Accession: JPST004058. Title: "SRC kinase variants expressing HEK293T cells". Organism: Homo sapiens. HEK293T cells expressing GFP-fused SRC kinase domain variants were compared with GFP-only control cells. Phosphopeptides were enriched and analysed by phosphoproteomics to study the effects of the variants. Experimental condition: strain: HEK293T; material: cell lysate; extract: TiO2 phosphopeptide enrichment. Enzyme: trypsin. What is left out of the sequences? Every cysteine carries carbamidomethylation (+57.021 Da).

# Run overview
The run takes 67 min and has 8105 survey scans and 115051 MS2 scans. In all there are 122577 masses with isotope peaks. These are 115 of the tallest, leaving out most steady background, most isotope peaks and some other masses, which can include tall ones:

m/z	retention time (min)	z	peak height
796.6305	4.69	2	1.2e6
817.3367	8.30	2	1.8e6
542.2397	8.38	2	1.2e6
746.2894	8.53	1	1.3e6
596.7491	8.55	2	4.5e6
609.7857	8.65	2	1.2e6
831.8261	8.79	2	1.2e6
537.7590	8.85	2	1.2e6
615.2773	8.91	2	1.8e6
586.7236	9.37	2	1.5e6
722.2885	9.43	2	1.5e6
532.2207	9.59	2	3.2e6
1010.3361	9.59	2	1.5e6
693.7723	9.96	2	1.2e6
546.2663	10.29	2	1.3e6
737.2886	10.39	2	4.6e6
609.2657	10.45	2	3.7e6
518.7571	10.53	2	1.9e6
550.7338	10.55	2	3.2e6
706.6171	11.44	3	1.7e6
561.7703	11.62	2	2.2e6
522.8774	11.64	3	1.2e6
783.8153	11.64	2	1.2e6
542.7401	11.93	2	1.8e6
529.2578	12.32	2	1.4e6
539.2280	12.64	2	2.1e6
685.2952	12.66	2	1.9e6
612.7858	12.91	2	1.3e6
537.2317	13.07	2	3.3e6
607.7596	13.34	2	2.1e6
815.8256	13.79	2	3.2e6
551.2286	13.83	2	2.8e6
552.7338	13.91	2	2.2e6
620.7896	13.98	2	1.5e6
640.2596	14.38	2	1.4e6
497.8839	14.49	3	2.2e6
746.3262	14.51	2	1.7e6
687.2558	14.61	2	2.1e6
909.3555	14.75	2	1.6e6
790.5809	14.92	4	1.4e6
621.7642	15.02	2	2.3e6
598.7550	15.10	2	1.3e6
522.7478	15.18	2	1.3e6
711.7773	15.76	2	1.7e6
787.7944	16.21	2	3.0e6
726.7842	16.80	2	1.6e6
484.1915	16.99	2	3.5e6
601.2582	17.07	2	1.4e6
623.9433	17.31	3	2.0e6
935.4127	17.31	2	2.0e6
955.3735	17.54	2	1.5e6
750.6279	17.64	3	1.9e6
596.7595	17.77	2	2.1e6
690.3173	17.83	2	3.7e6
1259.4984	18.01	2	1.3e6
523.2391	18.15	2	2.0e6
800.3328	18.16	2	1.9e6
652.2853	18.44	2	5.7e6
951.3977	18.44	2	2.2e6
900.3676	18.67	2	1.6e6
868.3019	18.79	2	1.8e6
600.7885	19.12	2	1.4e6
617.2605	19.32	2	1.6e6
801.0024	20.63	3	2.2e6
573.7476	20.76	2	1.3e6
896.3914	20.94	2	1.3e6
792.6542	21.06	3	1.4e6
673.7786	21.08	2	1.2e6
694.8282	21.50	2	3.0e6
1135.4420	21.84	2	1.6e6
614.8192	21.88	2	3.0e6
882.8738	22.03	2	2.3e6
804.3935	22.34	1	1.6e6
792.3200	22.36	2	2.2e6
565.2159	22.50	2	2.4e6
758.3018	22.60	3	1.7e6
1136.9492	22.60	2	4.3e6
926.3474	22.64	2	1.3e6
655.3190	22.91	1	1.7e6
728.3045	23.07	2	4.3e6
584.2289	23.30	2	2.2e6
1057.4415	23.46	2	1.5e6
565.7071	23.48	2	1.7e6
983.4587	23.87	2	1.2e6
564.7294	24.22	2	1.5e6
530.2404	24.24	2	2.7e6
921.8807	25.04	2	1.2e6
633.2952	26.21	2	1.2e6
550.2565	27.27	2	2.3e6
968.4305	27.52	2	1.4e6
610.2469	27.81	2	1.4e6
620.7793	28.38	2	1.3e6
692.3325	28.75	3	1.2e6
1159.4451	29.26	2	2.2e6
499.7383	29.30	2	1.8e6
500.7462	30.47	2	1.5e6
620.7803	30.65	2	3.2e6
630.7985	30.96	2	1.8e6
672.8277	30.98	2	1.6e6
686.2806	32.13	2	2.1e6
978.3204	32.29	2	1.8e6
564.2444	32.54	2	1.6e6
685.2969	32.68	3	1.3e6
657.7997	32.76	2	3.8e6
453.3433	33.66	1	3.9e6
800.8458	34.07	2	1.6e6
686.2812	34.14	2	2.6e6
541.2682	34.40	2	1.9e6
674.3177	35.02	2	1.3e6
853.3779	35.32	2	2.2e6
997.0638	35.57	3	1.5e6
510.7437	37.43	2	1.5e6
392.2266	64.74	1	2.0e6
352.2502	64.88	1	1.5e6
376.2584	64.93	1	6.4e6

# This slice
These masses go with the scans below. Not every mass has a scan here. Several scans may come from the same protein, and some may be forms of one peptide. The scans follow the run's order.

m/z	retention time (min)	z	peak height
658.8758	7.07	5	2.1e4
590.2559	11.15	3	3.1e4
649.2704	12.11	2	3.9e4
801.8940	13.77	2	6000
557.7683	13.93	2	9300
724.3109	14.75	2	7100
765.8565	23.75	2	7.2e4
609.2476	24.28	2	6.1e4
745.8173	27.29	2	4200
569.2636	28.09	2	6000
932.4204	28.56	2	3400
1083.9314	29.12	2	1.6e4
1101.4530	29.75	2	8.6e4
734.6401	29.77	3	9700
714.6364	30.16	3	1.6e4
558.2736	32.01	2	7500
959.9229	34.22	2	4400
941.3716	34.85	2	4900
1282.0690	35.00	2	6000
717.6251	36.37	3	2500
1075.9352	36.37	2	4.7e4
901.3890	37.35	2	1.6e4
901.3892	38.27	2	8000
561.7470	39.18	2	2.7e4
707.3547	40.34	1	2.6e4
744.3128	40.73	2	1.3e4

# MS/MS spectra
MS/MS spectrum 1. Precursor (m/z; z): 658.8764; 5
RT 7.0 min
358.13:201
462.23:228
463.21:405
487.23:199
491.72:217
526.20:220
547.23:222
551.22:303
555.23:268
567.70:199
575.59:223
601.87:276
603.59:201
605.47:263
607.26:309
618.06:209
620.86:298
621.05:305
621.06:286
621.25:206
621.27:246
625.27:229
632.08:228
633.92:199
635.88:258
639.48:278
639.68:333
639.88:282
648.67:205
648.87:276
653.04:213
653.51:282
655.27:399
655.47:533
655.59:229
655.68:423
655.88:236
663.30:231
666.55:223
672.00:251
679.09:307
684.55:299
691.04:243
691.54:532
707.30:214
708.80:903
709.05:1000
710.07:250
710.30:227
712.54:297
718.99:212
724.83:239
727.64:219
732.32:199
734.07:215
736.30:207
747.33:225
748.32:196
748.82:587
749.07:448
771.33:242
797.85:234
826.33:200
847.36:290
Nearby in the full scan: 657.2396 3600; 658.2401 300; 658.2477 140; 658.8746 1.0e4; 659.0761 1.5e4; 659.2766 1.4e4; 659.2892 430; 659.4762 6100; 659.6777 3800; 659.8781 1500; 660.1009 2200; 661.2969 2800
Best candidate: DGQGTAGGHGS[Phospho]GGGQRPGGGHGSGGGQGPGDGHGSGGGK (prob. 0.25); alternatively DGQGT[Phospho]AGGHGSGGGQRPGGGHGSGGGQGPGDGHGSGGGK (prob. 0.20); alternatively DGQGTAGGHGSGGGQRPGGGHGS[Phospho]GGGQGPGDGHGSGGGK (prob. 0.10); alternatively something else (prob. 0.45)
Same sequence; the site is what is uncertain.
From: Insulin receptor substrate 4 (IRS4, O14654), if the peptide is right
Peak assignments for the leading candidate: b4+ 358.13; y6+ 462.23; y11++ 463.21; y12++ 491.72; y13-NH3++ 547.23; prec-H2O^5 655.27; prec-NH3^5 655.47; b26+++ 727.64; y9+ 771.33

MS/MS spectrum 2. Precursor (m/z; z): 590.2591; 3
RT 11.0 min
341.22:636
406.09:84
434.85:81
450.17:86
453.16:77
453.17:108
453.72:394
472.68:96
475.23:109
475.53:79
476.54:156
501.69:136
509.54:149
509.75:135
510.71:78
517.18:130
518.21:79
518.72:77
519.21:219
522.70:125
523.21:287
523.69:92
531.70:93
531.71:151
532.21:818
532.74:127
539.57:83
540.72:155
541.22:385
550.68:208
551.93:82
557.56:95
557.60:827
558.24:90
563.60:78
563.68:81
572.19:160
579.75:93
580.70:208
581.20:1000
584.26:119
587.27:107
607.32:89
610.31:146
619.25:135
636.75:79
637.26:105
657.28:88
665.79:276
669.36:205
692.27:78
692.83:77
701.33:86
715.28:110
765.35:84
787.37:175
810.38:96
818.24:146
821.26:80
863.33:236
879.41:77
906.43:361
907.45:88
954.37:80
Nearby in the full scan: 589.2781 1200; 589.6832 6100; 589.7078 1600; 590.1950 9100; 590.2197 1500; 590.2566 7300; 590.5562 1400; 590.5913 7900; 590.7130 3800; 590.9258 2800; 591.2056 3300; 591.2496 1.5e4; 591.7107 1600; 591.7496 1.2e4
Best candidate: PGDGGS[Phospho]PSKPSDHEPPK (prob. 0.70); alternatively PGDGGSPS[Phospho]KPSDHEPPK (prob. 0.20)
Same sequence; the site is what is uncertain.
From: Insulin receptor substrate 4 (IRS4, O14654)
Peak assignments for the leading candidate: y3+ 341.22; b6-H3PO4+ 453.17; y8++ 453.72; b12-H3PO4++ 532.74; prec-H3PO4+++ 557.60; prec-H2O+++ 584.26; y5+ 607.32; b8-H3PO4+ 637.26; b14-H3PO4++ 665.79; b9-H3PO4+ 765.35; y16-H3PO4++ 787.37; b9+ 863.33; y8+ 906.43

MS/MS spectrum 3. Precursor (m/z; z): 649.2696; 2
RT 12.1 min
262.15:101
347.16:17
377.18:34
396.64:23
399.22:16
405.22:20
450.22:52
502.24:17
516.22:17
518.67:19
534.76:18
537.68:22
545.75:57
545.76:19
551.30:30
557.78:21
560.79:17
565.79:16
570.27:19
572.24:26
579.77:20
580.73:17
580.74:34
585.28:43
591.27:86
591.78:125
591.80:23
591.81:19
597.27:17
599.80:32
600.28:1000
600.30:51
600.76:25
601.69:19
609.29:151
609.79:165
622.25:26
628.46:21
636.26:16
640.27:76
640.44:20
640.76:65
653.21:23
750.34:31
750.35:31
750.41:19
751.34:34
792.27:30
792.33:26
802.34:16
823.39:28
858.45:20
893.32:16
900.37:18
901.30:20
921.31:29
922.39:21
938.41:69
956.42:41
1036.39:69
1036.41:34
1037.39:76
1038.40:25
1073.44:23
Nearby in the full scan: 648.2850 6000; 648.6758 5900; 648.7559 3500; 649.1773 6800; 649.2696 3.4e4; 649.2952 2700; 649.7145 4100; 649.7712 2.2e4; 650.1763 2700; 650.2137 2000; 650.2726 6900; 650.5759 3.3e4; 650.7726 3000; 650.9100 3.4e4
Best candidate: HSRS[Phospho]PFEDSR (prob. 0.90); alternatively HS[Phospho]RSPFEDSR (prob. 0.10)
Same sequence; the site is what is uncertain.
From: Insulin receptor substrate 4 (IRS4, O14654)
Peak assignments for the leading candidate: y2+ 262.15; y3+ 377.18; b4-H3PO4+ 450.22; y9-NH3++ 572.24; y9++ 580.74; prec-H3PO4++ 600.28; y5-NH3+ 636.26; prec-H2O++ 640.27; prec-NH3++ 640.76; y6+ 750.34; b6+ 792.33; b7-H3PO4+ 823.39; b8-H3PO4+ 938.41; b8+ 1036.39; b8+ isotope 1037.39; y8+ 1073.44

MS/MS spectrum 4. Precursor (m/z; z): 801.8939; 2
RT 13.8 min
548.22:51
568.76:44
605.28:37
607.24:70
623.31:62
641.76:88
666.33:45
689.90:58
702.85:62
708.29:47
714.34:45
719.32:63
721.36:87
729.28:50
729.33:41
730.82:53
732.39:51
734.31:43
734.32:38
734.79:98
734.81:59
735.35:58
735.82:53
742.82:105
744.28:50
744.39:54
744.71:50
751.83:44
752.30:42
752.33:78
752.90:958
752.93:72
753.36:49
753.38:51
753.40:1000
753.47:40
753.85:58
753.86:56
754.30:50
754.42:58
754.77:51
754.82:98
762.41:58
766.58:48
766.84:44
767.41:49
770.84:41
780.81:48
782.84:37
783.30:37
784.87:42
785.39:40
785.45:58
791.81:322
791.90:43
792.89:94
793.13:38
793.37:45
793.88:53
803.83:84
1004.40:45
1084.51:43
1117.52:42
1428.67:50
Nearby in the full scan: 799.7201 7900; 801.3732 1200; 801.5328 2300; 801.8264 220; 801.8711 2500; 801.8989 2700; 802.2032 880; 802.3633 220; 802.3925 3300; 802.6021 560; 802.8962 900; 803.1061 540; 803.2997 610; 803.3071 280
Best candidate: KGPGQPSS[Phospho]PQRLDR (prob. 0.45); alternatively KGPGQPS[Phospho]SPQRLDR (prob. 0.15); alternatively something else (prob. 0.40)
Same sequence; the site is what is uncertain.
From: CD2 antigen cytoplasmic tail-binding protein 2 (CD2BP2, O95400), if the peptide is right
Peak assignments for the leading candidate: b8-H3PO4+ 721.36; y13-NH3++ 729.33; prec-H3PO4++ 752.90; y6-NH3+ 767.41; prec-H2O++ 792.89; prec-NH3++ 793.37; prec-NH3++ isotope 793.88; y9-H2O+ 1117.52; b13+ 1428.67

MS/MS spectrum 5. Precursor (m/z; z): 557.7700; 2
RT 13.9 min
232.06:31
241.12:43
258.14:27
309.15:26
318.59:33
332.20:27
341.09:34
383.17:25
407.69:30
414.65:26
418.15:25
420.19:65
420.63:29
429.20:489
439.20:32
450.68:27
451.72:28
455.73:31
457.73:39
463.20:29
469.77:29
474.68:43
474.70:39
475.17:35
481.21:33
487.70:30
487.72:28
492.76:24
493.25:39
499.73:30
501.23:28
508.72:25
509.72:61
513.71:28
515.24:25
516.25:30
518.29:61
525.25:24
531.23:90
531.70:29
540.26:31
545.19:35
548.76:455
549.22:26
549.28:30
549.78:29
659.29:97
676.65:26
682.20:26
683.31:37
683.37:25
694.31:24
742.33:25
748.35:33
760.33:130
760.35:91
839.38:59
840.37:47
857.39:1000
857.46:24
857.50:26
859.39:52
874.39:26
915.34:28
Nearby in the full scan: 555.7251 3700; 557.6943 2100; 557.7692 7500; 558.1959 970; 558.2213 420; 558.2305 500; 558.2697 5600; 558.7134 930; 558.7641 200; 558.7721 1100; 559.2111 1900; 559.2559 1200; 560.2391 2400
Best candidate: EKPTQIY[Phospho]R (prob. 0.99)
From: Polycomb protein SUZ12 (SUZ12, Q15022)
Peak assignments: b2-NH3+ 241.12; b2+ 258.14; y2+ 418.15; y6-H2O++ 420.19; y6++ 429.20; y7++ 493.25; y3+ 531.23; prec-H2O++ 548.76; y4+ 659.29; y5-H2O+ 742.33; y5+ 760.33; y6-H2O+ 839.38; y6-NH3+ 840.37; y6+ 857.39

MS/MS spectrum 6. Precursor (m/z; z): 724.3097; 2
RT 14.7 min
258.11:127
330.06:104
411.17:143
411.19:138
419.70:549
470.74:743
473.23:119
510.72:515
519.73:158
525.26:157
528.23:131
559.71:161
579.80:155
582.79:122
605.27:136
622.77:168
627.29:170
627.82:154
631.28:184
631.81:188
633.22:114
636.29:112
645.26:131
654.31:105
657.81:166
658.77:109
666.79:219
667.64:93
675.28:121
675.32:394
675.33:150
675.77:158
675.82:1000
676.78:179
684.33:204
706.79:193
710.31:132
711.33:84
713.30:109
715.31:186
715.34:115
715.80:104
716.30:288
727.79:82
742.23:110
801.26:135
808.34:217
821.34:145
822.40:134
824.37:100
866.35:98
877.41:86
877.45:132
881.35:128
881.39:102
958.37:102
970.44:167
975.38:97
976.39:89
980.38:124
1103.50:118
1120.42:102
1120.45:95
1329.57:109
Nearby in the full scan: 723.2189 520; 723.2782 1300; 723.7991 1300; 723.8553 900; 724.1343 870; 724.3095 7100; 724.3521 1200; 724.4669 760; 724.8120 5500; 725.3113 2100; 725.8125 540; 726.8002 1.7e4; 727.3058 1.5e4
Best candidate: DAASKPS[Phospho]GEGSFSK (prob. 0.98)
From: Insulin receptor substrate 4 (IRS4, O14654)
Peak assignments: b3+ 258.11; b5+ 473.23; y5+ 525.26; y12-NH3++ 622.77; y12++ 631.28; y6-H2O+ 636.29; y6+ 654.31; y13++ 666.79; prec-H3PO4++ 675.32; y7+ 711.33; prec-H2O++ 715.31; prec-NH3++ 715.80; y9-H3PO4+ 877.41; y9-NH3+ 958.37; y9+ 975.38; b10+ 980.38; y10+ 1103.50

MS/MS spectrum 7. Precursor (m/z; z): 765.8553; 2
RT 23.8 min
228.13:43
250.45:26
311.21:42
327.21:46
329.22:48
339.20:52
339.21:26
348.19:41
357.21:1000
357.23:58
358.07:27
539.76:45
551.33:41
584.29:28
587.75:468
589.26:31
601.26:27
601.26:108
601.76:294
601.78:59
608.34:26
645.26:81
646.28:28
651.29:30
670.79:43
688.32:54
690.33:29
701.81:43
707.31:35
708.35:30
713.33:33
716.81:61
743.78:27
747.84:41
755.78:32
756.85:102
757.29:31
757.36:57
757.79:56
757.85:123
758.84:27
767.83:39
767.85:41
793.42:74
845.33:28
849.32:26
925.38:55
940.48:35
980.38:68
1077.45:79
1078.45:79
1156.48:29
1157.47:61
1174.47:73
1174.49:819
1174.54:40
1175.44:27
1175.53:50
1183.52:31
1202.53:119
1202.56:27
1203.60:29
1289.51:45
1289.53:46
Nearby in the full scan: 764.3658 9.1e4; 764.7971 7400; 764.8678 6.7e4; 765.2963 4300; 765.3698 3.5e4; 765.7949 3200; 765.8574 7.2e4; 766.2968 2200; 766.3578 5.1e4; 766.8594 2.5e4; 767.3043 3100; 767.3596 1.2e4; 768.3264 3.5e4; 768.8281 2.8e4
Best candidate: KLDPPGGQFY[Phospho]NSK (prob. 0.99)
From: CD2 antigen cytoplasmic tail-binding protein 2 (CD2BP2, O95400)
Peak assignments: a3+ 329.22; b3-H2O+ 339.20; y3+ 348.19; b3+ 357.21; int(PPGGQF) 584.29; y10++ 587.75; b6+ 608.34; y11++ 645.26; y12++ 701.81; prec-H2O++ 756.85; b8+ 793.42; y6-NH3+ 849.32; b9+ 940.48; y8+ 980.38; y9+ 1077.45; y9+ isotope 1078.45; y10-H2O+ 1156.48; y10-NH3+ 1157.47; y10+ 1174.49; b10+ 1183.52; y11+ 1289.51

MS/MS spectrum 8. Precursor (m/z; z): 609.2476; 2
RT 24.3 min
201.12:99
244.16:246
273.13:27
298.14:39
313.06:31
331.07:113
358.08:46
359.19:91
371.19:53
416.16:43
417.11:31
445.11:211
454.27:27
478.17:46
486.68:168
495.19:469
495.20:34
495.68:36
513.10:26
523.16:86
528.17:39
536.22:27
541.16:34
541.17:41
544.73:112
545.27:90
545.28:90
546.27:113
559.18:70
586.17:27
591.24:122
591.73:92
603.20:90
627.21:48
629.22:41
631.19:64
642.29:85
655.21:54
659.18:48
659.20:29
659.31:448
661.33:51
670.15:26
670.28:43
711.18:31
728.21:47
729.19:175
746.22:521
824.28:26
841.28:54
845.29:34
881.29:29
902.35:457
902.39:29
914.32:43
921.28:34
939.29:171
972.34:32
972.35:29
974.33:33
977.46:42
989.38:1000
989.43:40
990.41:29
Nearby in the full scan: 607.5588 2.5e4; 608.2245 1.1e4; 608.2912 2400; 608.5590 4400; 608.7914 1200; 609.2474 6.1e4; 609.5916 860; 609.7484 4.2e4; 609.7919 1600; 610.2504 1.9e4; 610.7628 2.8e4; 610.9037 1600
Best candidate: EVSY[Phospho]NWDPK (prob. 0.99)
From: Insulin receptor substrate 4 (IRS4, O14654)
Peak assignments: a2+ 201.12; y2+ 244.16; b3-H2O+ 298.14; int(SY[Phospho]-H2O) 313.06; int(SY[Phospho]) 331.07; y3+ 359.19; int(SY[Phospho]N) 445.11; y7-NH3++ 486.68; y7++ 495.19; b4-H2O+ 541.17; y8++ 544.73; y4+ 545.27; b4+ 559.18; int(SY[Phospho]NW) 631.19; y5-NH3+ 642.29; b5-H2O+ 655.21; y5+ 659.31; b6-H2O+ 841.28; y6+ 902.35; y7-NH3+ 972.35; b7+ 974.33; y7+ 989.38

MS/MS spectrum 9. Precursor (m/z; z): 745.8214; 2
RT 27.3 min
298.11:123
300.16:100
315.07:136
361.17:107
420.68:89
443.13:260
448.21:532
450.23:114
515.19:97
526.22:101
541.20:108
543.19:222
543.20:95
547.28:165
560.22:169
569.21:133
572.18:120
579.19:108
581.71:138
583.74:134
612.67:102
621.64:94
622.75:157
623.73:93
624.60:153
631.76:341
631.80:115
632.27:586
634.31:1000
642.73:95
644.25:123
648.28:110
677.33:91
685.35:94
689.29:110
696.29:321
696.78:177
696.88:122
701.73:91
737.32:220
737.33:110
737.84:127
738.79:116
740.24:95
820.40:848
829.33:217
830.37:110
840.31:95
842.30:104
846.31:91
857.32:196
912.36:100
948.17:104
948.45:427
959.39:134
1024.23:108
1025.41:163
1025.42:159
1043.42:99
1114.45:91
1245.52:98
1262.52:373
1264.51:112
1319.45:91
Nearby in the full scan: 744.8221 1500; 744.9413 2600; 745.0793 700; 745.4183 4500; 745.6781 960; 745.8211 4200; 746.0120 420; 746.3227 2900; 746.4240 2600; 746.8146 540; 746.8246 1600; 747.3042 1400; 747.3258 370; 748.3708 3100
Best candidate: VEAY[Phospho]QWSVSEGR (prob. 0.99)
From: Phospholipase A-2-activating protein (PLAA, Q9Y263)
Peak assignments: b3+ 300.16; int(AY[Phospho]Q) 443.13; y4+ 448.21; a4+ 515.19; b4+ 543.19; y5+ 547.28; int(EAY[Phospho]Q) 572.18; y10-H2O++ 622.75; y10++ 631.76; y6+ 634.31; y11++ 696.29; prec-NH3++ 737.32; y7+ 820.40; a6+ 829.33; b6-NH3+ 840.31; b6+ 857.32; y8+ 948.45; b8-H2O+ 1025.42; b8+ 1043.42; y10+ 1262.52

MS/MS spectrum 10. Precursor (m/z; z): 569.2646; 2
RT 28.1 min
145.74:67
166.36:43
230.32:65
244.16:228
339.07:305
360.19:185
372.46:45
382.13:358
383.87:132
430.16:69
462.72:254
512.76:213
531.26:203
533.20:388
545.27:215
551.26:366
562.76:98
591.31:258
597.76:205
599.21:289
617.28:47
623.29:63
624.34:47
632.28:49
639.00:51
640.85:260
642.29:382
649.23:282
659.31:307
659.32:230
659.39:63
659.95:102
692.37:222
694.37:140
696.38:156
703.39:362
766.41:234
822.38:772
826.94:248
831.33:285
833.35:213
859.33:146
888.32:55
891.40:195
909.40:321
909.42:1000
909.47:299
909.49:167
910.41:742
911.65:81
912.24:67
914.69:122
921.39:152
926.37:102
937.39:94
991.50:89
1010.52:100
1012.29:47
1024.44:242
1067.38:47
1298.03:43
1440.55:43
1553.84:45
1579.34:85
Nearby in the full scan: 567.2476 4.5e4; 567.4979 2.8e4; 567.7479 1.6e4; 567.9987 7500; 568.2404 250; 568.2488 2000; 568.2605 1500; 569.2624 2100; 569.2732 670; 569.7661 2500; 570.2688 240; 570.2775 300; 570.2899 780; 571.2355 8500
Against scan 8, the neutral mass is about 79.97 Da lighter. Shared peaks include that scan's y2+, y4+ and y5+. Moved by the same mass: that scan's y6+ to 822.38, y7+ to 909.42.
Best candidate: EVSYNWDPK (prob. 0.99)
From: Insulin receptor substrate 4 (IRS4, O14654)
Peak assignments: y2+ 244.16; y4+ 545.27; y5-NH3+ 642.29; y5+ 659.32; y6+ 822.38; y7-H2O+ 891.40; y7+ 909.42

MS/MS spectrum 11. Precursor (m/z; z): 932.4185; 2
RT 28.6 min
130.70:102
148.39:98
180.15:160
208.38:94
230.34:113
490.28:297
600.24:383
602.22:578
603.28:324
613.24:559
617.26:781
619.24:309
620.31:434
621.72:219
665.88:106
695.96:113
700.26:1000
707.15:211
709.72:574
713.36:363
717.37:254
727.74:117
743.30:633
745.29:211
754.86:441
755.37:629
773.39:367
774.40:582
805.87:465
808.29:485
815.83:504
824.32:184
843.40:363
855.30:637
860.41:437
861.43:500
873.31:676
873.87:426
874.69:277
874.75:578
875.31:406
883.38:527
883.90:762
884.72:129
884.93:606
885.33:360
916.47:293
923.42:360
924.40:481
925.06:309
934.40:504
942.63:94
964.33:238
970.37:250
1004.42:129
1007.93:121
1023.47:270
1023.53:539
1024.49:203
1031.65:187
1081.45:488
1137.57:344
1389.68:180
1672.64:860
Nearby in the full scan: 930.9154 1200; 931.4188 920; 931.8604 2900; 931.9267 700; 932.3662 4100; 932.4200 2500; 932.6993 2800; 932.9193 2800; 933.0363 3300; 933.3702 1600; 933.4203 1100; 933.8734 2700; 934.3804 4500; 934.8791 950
Best candidate: Y[Phospho]LNEQLYSGPSSAAQR (prob. 0.55); alternatively something else (prob. 0.45)
From: Ribosomal RNA-processing protein 8 (RRP8, O43159), if the peptide is right
Peak assignments: y8-H2O+ 755.37; y8+ 773.39; b6-NH3+ 824.32; y9-NH3+ 843.40; y9+ 860.41; prec-H2O++ 923.42; b7+ 1004.42; y10+ 1023.47

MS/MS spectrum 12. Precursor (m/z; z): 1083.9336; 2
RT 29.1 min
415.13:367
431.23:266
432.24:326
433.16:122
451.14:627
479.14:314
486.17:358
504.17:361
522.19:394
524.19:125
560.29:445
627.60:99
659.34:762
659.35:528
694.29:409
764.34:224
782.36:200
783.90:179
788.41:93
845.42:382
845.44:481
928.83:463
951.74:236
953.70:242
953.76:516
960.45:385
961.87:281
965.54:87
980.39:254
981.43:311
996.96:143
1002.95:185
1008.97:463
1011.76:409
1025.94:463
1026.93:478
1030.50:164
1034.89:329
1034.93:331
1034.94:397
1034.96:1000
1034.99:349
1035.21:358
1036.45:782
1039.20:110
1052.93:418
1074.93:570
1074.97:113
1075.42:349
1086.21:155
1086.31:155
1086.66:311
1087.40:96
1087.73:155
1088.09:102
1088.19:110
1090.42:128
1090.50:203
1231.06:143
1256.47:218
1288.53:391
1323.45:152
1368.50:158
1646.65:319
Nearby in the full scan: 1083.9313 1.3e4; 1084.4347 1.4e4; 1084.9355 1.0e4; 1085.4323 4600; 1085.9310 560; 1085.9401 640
Best candidate: ASM[Oxidation]SEFLES[Phospho]EDGEVEQQR (prob. 0.85); alternatively something else (prob. 0.15)
From: Polycomb protein SUZ12 (SUZ12, Q15022)
Peak assignments: y3+ 431.23; b5-H2O+ 504.17; b5+ 522.19; y4+ 560.29; y5+ 659.35; b7-H2O+ 764.34; y6+ 788.41; y7+ 845.42; y8+ 960.45; b9-H3PO4+ 980.39; prec-H3PO4++ 1034.94; prec-H2O++ 1074.93; prec-NH3++ 1075.42; y10+ 1256.47; y11-NH3+ 1368.50

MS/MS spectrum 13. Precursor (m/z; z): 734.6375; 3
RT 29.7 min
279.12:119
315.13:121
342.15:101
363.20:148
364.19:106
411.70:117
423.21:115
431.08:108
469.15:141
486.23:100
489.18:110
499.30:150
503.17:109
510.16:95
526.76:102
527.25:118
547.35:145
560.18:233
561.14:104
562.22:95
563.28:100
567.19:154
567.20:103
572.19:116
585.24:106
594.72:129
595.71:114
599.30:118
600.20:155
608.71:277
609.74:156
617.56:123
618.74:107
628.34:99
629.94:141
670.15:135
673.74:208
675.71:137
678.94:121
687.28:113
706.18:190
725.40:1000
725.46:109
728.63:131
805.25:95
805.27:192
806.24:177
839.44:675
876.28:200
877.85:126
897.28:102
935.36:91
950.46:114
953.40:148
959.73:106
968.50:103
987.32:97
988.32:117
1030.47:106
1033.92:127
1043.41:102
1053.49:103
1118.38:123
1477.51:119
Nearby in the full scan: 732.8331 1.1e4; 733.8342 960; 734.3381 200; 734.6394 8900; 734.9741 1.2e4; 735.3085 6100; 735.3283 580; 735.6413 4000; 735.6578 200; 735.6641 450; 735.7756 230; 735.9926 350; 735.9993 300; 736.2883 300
Best candidate: VTDDMY[Phospho]AEQTENPENPLR (prob. 0.90)
From: Transcriptional regulator QRICH1 (QRICH1, Q2TAL8)
Peak assignments: y6++ 363.20; y7-NH3++ 411.70; y4+ 499.30; y9-NH3++ 526.76; b5+ 562.22; y10++ 599.30; y5+ 628.34; y6+ 725.40; prec-H2O+++ 728.63; b6+ 805.25; y7+ 839.44; b7+ 876.28; y14-NH3++ 877.85; y15-NH3++ 935.36; y8-H2O+ 950.46; b8-H2O+ 987.32; y17-NH3++ 1043.41; b12+ 1477.51

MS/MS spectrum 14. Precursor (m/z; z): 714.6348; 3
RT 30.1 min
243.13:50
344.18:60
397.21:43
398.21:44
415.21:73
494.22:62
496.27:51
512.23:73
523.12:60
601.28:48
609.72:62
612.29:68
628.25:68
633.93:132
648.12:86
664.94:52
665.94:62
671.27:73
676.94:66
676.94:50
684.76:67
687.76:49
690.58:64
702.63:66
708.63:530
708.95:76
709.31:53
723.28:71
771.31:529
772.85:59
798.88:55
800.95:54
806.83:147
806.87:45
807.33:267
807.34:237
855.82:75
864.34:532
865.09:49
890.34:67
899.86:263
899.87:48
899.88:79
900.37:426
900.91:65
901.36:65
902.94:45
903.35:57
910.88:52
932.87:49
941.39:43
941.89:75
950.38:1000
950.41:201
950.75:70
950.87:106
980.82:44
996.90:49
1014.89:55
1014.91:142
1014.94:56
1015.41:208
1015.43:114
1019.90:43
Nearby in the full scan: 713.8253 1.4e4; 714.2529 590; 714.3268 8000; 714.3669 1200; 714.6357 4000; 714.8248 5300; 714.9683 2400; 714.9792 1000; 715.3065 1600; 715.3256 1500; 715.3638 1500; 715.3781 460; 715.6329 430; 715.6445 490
Best candidate: LETADAPARLEY[Phospho]Y[Phospho]ENAR (prob. 0.90)
From: Insulin receptor substrate 4 (IRS4, O14654)
Peak assignments: b2+ 243.13; b3+ 344.18; b4-H2O+ 397.21; b4+ 415.21; b5-H2O+ 512.23; b6+ 601.28; y16+++ 676.94; prec-H2O+++ 708.63; prec-NH3+++ 708.95; y11++ 771.31; y12++ 806.83; y12++ isotope 807.34; y13-NH3++ 855.82; y13++ 864.34; y14++ 899.86; y14++ isotope 900.37; y15-H2O++ 941.39; y15-H2O++ isotope 941.89; y15++ 950.38; y16++ 1014.91; y16++ isotope 1015.41

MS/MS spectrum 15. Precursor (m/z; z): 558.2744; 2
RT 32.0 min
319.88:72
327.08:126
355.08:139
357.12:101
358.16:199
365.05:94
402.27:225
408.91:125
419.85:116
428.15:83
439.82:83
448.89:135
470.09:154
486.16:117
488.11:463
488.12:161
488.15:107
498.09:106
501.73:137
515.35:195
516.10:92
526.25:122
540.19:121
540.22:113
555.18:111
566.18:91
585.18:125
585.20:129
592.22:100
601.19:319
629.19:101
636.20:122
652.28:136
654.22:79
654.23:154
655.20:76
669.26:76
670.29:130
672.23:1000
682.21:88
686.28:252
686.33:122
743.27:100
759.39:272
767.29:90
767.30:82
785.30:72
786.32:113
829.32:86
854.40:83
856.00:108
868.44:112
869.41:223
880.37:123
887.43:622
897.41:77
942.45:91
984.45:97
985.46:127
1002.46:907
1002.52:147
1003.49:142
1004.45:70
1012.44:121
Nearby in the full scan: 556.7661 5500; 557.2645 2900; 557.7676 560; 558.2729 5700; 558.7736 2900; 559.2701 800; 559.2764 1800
Best candidate: LDEY[Phospho]IAIAK (prob. 0.99)
From: REST corepressor 1 (RCOR1, Q9UKL0) (or a close relative)
Peak assignments: b3+ 358.16; y4+ 402.27; int(Y[Phospho]IA) 428.15; int(DEY[Phospho]) 488.11; y8++ 501.73; y5+ 515.35; b4+ 601.19; b6-H2O+ 767.30; b6+ 785.30; y7-H2O+ 869.41; b7-H2O+ 880.37; y7+ 887.43; y8-H2O+ 984.45; y8+ 1002.46

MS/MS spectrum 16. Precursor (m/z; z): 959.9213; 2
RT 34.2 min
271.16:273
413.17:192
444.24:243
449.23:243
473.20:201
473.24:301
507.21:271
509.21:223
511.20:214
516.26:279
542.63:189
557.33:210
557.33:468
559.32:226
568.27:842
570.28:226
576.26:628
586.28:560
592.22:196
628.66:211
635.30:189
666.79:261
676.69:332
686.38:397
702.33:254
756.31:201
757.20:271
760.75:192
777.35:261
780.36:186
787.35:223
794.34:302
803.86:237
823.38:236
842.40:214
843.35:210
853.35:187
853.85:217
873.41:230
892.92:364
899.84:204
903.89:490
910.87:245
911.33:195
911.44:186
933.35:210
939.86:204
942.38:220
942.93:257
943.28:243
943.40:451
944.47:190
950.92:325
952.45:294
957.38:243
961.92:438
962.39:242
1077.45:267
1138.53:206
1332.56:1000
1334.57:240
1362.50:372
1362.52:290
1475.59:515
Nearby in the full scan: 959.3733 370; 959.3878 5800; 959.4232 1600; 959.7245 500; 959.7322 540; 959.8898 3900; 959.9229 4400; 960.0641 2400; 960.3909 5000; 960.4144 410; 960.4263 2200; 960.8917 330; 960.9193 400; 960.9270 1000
Best candidate: TITQIEEFS[Phospho]DVNEGEK (prob. 0.90)
From: Polycomb protein SUZ12 (SUZ12, Q15022)
Peak assignments: b4+ 444.24; b5+ 557.33; y5+ 576.26; b6+ 686.38; y14-H3PO4++ 803.86; b8-H2O+ 944.47; prec-H2O++ 950.92; y11+ 1362.50; y12+ 1475.59

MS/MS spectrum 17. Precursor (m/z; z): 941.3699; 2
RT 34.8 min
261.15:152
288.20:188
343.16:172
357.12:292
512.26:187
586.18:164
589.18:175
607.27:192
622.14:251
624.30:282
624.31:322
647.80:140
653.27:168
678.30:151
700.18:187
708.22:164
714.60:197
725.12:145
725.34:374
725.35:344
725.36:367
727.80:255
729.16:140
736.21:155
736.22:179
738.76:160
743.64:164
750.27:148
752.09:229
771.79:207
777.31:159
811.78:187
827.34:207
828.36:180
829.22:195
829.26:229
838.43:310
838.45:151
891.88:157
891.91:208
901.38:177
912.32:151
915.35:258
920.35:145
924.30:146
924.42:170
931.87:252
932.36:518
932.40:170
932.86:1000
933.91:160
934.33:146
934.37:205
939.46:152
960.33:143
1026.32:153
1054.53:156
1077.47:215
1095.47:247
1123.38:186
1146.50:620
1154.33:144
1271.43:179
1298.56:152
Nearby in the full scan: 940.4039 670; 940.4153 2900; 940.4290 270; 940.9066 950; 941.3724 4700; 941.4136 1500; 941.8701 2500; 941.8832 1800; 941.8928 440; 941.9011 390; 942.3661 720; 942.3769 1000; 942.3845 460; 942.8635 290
Best candidate: NDLY[Phospho]Y[Phospho]NTITNFSEK (prob. 0.95)
From: Helicase-like transcription factor (HLTF, Q14527)
Peak assignments: b3+ 343.16; b4+ 586.18; y5-NH3+ 607.27; y5+ 624.30; y6+ 725.35; b5+ 829.22; y7+ 838.43; prec-H2O++ 932.36; prec-NH3++ 932.86; y8+ 939.46; b7-H2O+ 1026.32

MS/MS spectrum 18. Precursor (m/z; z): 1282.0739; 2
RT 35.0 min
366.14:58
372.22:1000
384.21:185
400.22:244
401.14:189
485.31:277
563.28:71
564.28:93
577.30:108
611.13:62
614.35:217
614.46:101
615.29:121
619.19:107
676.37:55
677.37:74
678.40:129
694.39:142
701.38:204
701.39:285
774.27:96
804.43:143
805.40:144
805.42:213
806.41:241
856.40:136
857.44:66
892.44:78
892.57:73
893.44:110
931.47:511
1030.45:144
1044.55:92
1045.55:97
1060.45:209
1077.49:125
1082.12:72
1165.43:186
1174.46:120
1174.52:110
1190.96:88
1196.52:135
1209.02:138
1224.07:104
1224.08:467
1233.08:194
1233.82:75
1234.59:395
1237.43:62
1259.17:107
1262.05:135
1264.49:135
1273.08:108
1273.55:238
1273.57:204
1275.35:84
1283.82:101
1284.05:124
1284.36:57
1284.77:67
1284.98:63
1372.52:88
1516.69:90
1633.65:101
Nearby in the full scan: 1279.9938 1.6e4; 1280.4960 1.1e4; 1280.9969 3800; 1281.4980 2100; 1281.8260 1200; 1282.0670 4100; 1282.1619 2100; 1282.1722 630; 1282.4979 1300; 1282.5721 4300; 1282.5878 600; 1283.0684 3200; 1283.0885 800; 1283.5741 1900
Best candidate: TAVQYIESS[Phospho]DSEEIETSELPQK (prob. 0.65); alternatively TAVQYIESSDS[Phospho]EEIETSELPQK (prob. 0.20); alternatively TAVQYIES[Phospho]SDSEEIETSELPQK (prob. 0.10)
Same sequence; the site is what is uncertain.
From: Helicase-like transcription factor (HLTF, Q14527)
Peak assignments for the leading candidate: y3+ 372.22; b4+ 400.22; y4+ 485.31; b5+ 563.28; y5+ 614.35; b6+ 676.37; y6+ 701.39; b7+ 805.42; b8+ 892.44; y8+ 931.47; y9+ 1044.55; y9+ isotope 1045.55; b10+ 1174.46; prec-H3PO4++ 1233.08; prec-H2O++ 1273.08; prec-NH3++ 1273.55; b12-H2O+ 1372.52

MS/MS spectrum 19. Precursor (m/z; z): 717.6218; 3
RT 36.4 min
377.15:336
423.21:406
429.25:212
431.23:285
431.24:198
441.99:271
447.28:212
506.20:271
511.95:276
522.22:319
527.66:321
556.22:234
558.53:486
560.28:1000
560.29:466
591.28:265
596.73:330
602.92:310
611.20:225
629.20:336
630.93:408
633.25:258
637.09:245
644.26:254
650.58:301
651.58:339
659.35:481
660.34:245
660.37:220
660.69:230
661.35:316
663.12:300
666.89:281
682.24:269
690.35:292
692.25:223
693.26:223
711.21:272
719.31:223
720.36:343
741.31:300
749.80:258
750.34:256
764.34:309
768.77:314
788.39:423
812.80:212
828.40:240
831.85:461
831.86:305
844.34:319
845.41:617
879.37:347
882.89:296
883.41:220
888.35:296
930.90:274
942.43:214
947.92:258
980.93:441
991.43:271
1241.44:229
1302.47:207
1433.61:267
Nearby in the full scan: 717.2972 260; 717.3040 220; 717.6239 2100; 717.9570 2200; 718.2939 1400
Compared with scan 12, the neutral mass is about 16.01 Da lighter. Shared peaks include scan 12's y3+, y4+, y5+, y6+ and y7+.
Best candidate: ASMSEFLES[Phospho]EDGEVEQQR (prob. 0.98)
From: Polycomb protein SUZ12 (SUZ12, Q15022)
Peak assignments: b4+ 377.15; y7++ 423.21; y3+ 431.24; y4+ 560.28; y5+ 659.35; y11++ 693.26; y12-NH3++ 741.31; y12++ 749.80; y6+ 788.39; y7-NH3+ 828.40; y7+ 845.41; y8-H2O+ 942.43; y16-H3PO4++ 947.92; y17-H3PO4++ 991.43

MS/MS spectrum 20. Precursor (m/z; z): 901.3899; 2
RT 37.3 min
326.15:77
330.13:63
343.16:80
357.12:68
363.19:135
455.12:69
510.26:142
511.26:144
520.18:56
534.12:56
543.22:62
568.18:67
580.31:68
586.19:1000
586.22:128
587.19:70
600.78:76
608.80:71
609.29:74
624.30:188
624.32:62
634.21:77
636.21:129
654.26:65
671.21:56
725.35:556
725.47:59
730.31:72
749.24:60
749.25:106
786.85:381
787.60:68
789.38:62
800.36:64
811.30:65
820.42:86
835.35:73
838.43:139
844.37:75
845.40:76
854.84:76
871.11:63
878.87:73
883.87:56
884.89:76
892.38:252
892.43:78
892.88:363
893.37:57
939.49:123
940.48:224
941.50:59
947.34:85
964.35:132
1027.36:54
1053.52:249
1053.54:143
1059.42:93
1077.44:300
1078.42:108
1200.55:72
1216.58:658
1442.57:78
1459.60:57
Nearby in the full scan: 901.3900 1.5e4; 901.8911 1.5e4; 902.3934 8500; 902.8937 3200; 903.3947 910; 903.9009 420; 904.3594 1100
Relative to scan 17, this peptide measures about 79.96 Da lighter. Recurring here: that scan's b3+, b4+, y5+, y6+ and y7+. Moved by the same mass: that scan's b5+ to 749.25.
Best candidate: NDLY[Phospho]YNTITNFSEK (prob. 0.99)
From: Helicase-like transcription factor (HLTF, Q14527)
Peak assignments: b3+ 343.16; int(LY[Phospho]) 357.12; y3+ 363.19; y4+ 510.26; b4-H2O+ 568.18; b4+ 586.19; y10++ 608.80; y5+ 624.30; y6+ 725.35; y11++ 730.31; b5+ 749.25; y12++ 786.85; y7-H2O+ 820.42; y13-H2O++ 835.35; y7+ 838.43; y13++ 844.37; prec-H2O++ 892.38; prec-NH3++ 892.88; y8+ 939.49; b7-NH3+ 947.34; b7+ 964.35; y9+ 1053.52; b8-H2O+ 1059.42; b8+ 1077.44; y10+ 1216.58; y11-NH3+ 1442.57; y11+ 1459.60

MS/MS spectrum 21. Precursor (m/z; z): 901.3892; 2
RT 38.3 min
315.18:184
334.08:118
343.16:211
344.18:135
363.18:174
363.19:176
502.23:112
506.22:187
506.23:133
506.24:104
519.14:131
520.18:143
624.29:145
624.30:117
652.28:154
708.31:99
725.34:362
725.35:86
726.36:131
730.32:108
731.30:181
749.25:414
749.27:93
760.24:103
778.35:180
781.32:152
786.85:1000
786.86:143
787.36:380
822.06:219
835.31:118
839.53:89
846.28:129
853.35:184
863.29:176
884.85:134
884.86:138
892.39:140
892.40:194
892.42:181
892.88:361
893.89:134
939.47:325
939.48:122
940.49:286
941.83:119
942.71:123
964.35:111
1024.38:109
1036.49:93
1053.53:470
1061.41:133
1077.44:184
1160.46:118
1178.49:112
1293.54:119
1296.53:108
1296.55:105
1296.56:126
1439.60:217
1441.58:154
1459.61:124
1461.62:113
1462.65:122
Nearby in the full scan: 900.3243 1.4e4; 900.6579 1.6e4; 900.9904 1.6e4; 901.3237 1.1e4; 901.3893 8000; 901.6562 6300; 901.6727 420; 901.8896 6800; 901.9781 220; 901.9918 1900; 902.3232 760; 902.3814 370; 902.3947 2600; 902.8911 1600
Same precursor as scan 20. A modification may sit on another residue here, which would move the fragments between the two sites. Shared peaks include scan 20's y3+, y5+, y6+, y8+, y9+, y11+, y11++ and y12++.
Best candidate: NDLYY[Phospho]NTITNFSEK (prob. 0.99)
From: Helicase-like transcription factor (HLTF, Q14527)
Peak assignments: b3+ 343.16; y3+ 363.19; b4+ 506.23; int(LYY[Phospho]) 520.18; y5+ 624.30; y6-NH3+ 708.31; y6+ 725.34; y11++ 730.32; b5+ 749.25; y12-NH3++ 778.35; y12++ 786.85; a6+ 835.31; b6-NH3+ 846.28; b6+ 863.29; prec-H2O++ 892.39; prec-NH3++ 892.88; y8+ 939.48; b7+ 964.35; y9-NH3+ 1036.49; y9+ 1053.53; b8+ 1077.44; b9-H2O+ 1160.46; b9+ 1178.49; y10+ 1296.55; b11+ 1439.60; y11-H2O+ 1441.58; y11+ 1459.61

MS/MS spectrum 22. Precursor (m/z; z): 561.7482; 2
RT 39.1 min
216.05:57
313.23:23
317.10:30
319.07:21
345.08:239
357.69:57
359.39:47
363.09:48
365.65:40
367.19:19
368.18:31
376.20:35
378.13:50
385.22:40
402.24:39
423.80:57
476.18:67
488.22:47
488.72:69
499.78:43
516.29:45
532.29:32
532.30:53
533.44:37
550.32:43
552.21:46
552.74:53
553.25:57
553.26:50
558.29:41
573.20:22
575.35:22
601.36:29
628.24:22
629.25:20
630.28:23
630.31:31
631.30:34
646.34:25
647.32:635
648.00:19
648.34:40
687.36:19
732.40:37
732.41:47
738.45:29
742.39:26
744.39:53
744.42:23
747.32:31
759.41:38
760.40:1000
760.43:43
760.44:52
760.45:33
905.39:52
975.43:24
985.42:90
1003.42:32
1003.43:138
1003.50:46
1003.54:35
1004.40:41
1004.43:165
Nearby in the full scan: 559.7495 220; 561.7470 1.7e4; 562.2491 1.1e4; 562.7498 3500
Best candidate: RIDFDLY[Phospho]T (prob. 0.99)
From: CD2 antigen cytoplasmic tail-binding protein 2 (CD2BP2, O95400)
Peak assignments: y2-H2O+ 345.08; y2+ 363.09; int(DFD) 378.13; b3+ 385.22; y3+ 476.18; b4+ 532.29; prec-H2O++ 552.74; y4-H2O+ 573.20; b5-NH3+ 630.28; b5+ 647.32; a6+ 732.40; b6-H2O+ 742.39; b6+ 760.40; a7+ 975.43; b7-H2O+ 985.42; b7+ 1003.43

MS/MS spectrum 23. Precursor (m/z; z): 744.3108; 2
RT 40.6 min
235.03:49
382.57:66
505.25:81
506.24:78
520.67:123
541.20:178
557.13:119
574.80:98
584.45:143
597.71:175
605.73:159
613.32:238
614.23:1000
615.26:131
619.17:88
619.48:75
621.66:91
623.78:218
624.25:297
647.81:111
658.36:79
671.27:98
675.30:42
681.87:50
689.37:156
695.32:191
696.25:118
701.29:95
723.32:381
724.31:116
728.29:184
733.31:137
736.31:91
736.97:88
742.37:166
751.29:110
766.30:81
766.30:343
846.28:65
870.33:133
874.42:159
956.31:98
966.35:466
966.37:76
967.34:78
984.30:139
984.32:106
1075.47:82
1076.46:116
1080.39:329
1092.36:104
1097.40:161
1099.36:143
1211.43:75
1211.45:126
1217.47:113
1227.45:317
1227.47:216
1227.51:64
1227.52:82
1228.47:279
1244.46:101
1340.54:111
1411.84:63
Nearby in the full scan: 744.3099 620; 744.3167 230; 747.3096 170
Best candidate: FIFNY[Phospho]VY[Phospho]HPK (prob. 0.99)
From: Polycomb protein SUZ12 (SUZ12, Q15022)
Peak assignments: b4-NH3+ 505.25; y8-NH3++ 605.73; y8++ 614.23; y4+ 624.25; prec-H3PO4++ 695.32; y5+ 723.32; y6+ 966.35; y7+ 1080.39; b8-NH3+ 1227.45; y8+ 1227.47; y8+ isotope 1228.47; b8+ 1244.46; y9+ 1340.54

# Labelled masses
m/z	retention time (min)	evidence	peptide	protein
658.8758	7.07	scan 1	DGQGTAGGHGS[Phospho]GGGQRPGGGHGSGGGQGPGDGHGSGGGK (only a guess)	IRS4, if the peptide is right
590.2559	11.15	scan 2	PGDGGS[Phospho]PSKPSDHEPPK (site uncertain)	IRS4
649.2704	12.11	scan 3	HSRS[Phospho]PFEDSR (site uncertain)	IRS4
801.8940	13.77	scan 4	KGPGQPSS[Phospho]PQRLDR (only a guess)	CD2BP2, if the peptide is right
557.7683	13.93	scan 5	EKPTQIY[Phospho]R	SUZ12
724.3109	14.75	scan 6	DAASKPS[Phospho]GEGSFSK	IRS4
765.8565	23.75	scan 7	KLDPPGGQFY[Phospho]NSK	CD2BP2
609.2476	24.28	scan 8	EVSY[Phospho]NWDPK	IRS4
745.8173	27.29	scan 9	VEAY[Phospho]QWSVSEGR	PLAA
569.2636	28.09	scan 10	EVSYNWDPK	IRS4
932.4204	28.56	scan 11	Y[Phospho]LNEQLYSGPSSAAQR (uncertain)	RRP8, if the peptide is right
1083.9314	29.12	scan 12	ASM[Oxidation]SEFLES[Phospho]EDGEVEQQR	SUZ12
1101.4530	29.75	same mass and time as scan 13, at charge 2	VTDDMY[Phospho]AEQTENPENPLR	QRICH1
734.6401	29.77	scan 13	VTDDMY[Phospho]AEQTENPENPLR	QRICH1
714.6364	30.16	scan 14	LETADAPARLEY[Phospho]Y[Phospho]ENAR	IRS4
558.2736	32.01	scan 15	LDEY[Phospho]IAIAK	RCOR1 (or a close relative)
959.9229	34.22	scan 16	TITQIEEFS[Phospho]DVNEGEK	SUZ12
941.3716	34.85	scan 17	NDLY[Phospho]Y[Phospho]NTITNFSEK	HLTF
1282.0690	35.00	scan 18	TAVQYIESS[Phospho]DSEEIETSELPQK (site uncertain)	HLTF
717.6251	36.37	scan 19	ASMSEFLES[Phospho]EDGEVEQQR	SUZ12
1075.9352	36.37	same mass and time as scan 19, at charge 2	ASMSEFLES[Phospho]EDGEVEQQR	SUZ12
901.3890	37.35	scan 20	NDLY[Phospho]YNTITNFSEK	HLTF
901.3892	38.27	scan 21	NDLYY[Phospho]NTITNFSEK	HLTF
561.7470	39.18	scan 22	RIDFDLY[Phospho]T	CD2BP2
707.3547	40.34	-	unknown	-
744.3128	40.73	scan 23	FIFNY[Phospho]VY[Phospho]HPK	SUZ12

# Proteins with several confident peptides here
- Scans 2, 3, 6, 8, 10 and 14: 5 peptides of Insulin receptor substrate 4 (IRS4, O14654). These scans cover residues 100-116, 732-741 and 844-883 of its 1257 residues. Scan 1 may belong here too.
- Scans 5, 12, 16, 19 and 23: 4 peptides of Polycomb protein SUZ12 (SUZ12, Q15022). These scans cover residues 91-98, 474-483, 538-555 and 596-611 of its 739 residues.
- Scans 7 and 22: 2 peptides of CD2 antigen cytoplasmic tail-binding protein 2 (CD2BP2, O95400). These scans cover residues 321-341 of its 341 residues. Scan 4 may belong here too.
- Scans 17, 18, 20 and 21: 2 peptides of Helicase-like transcription factor (HLTF, Q14527). These scans cover residues 268-281 and 390-411 of its 1009 residues.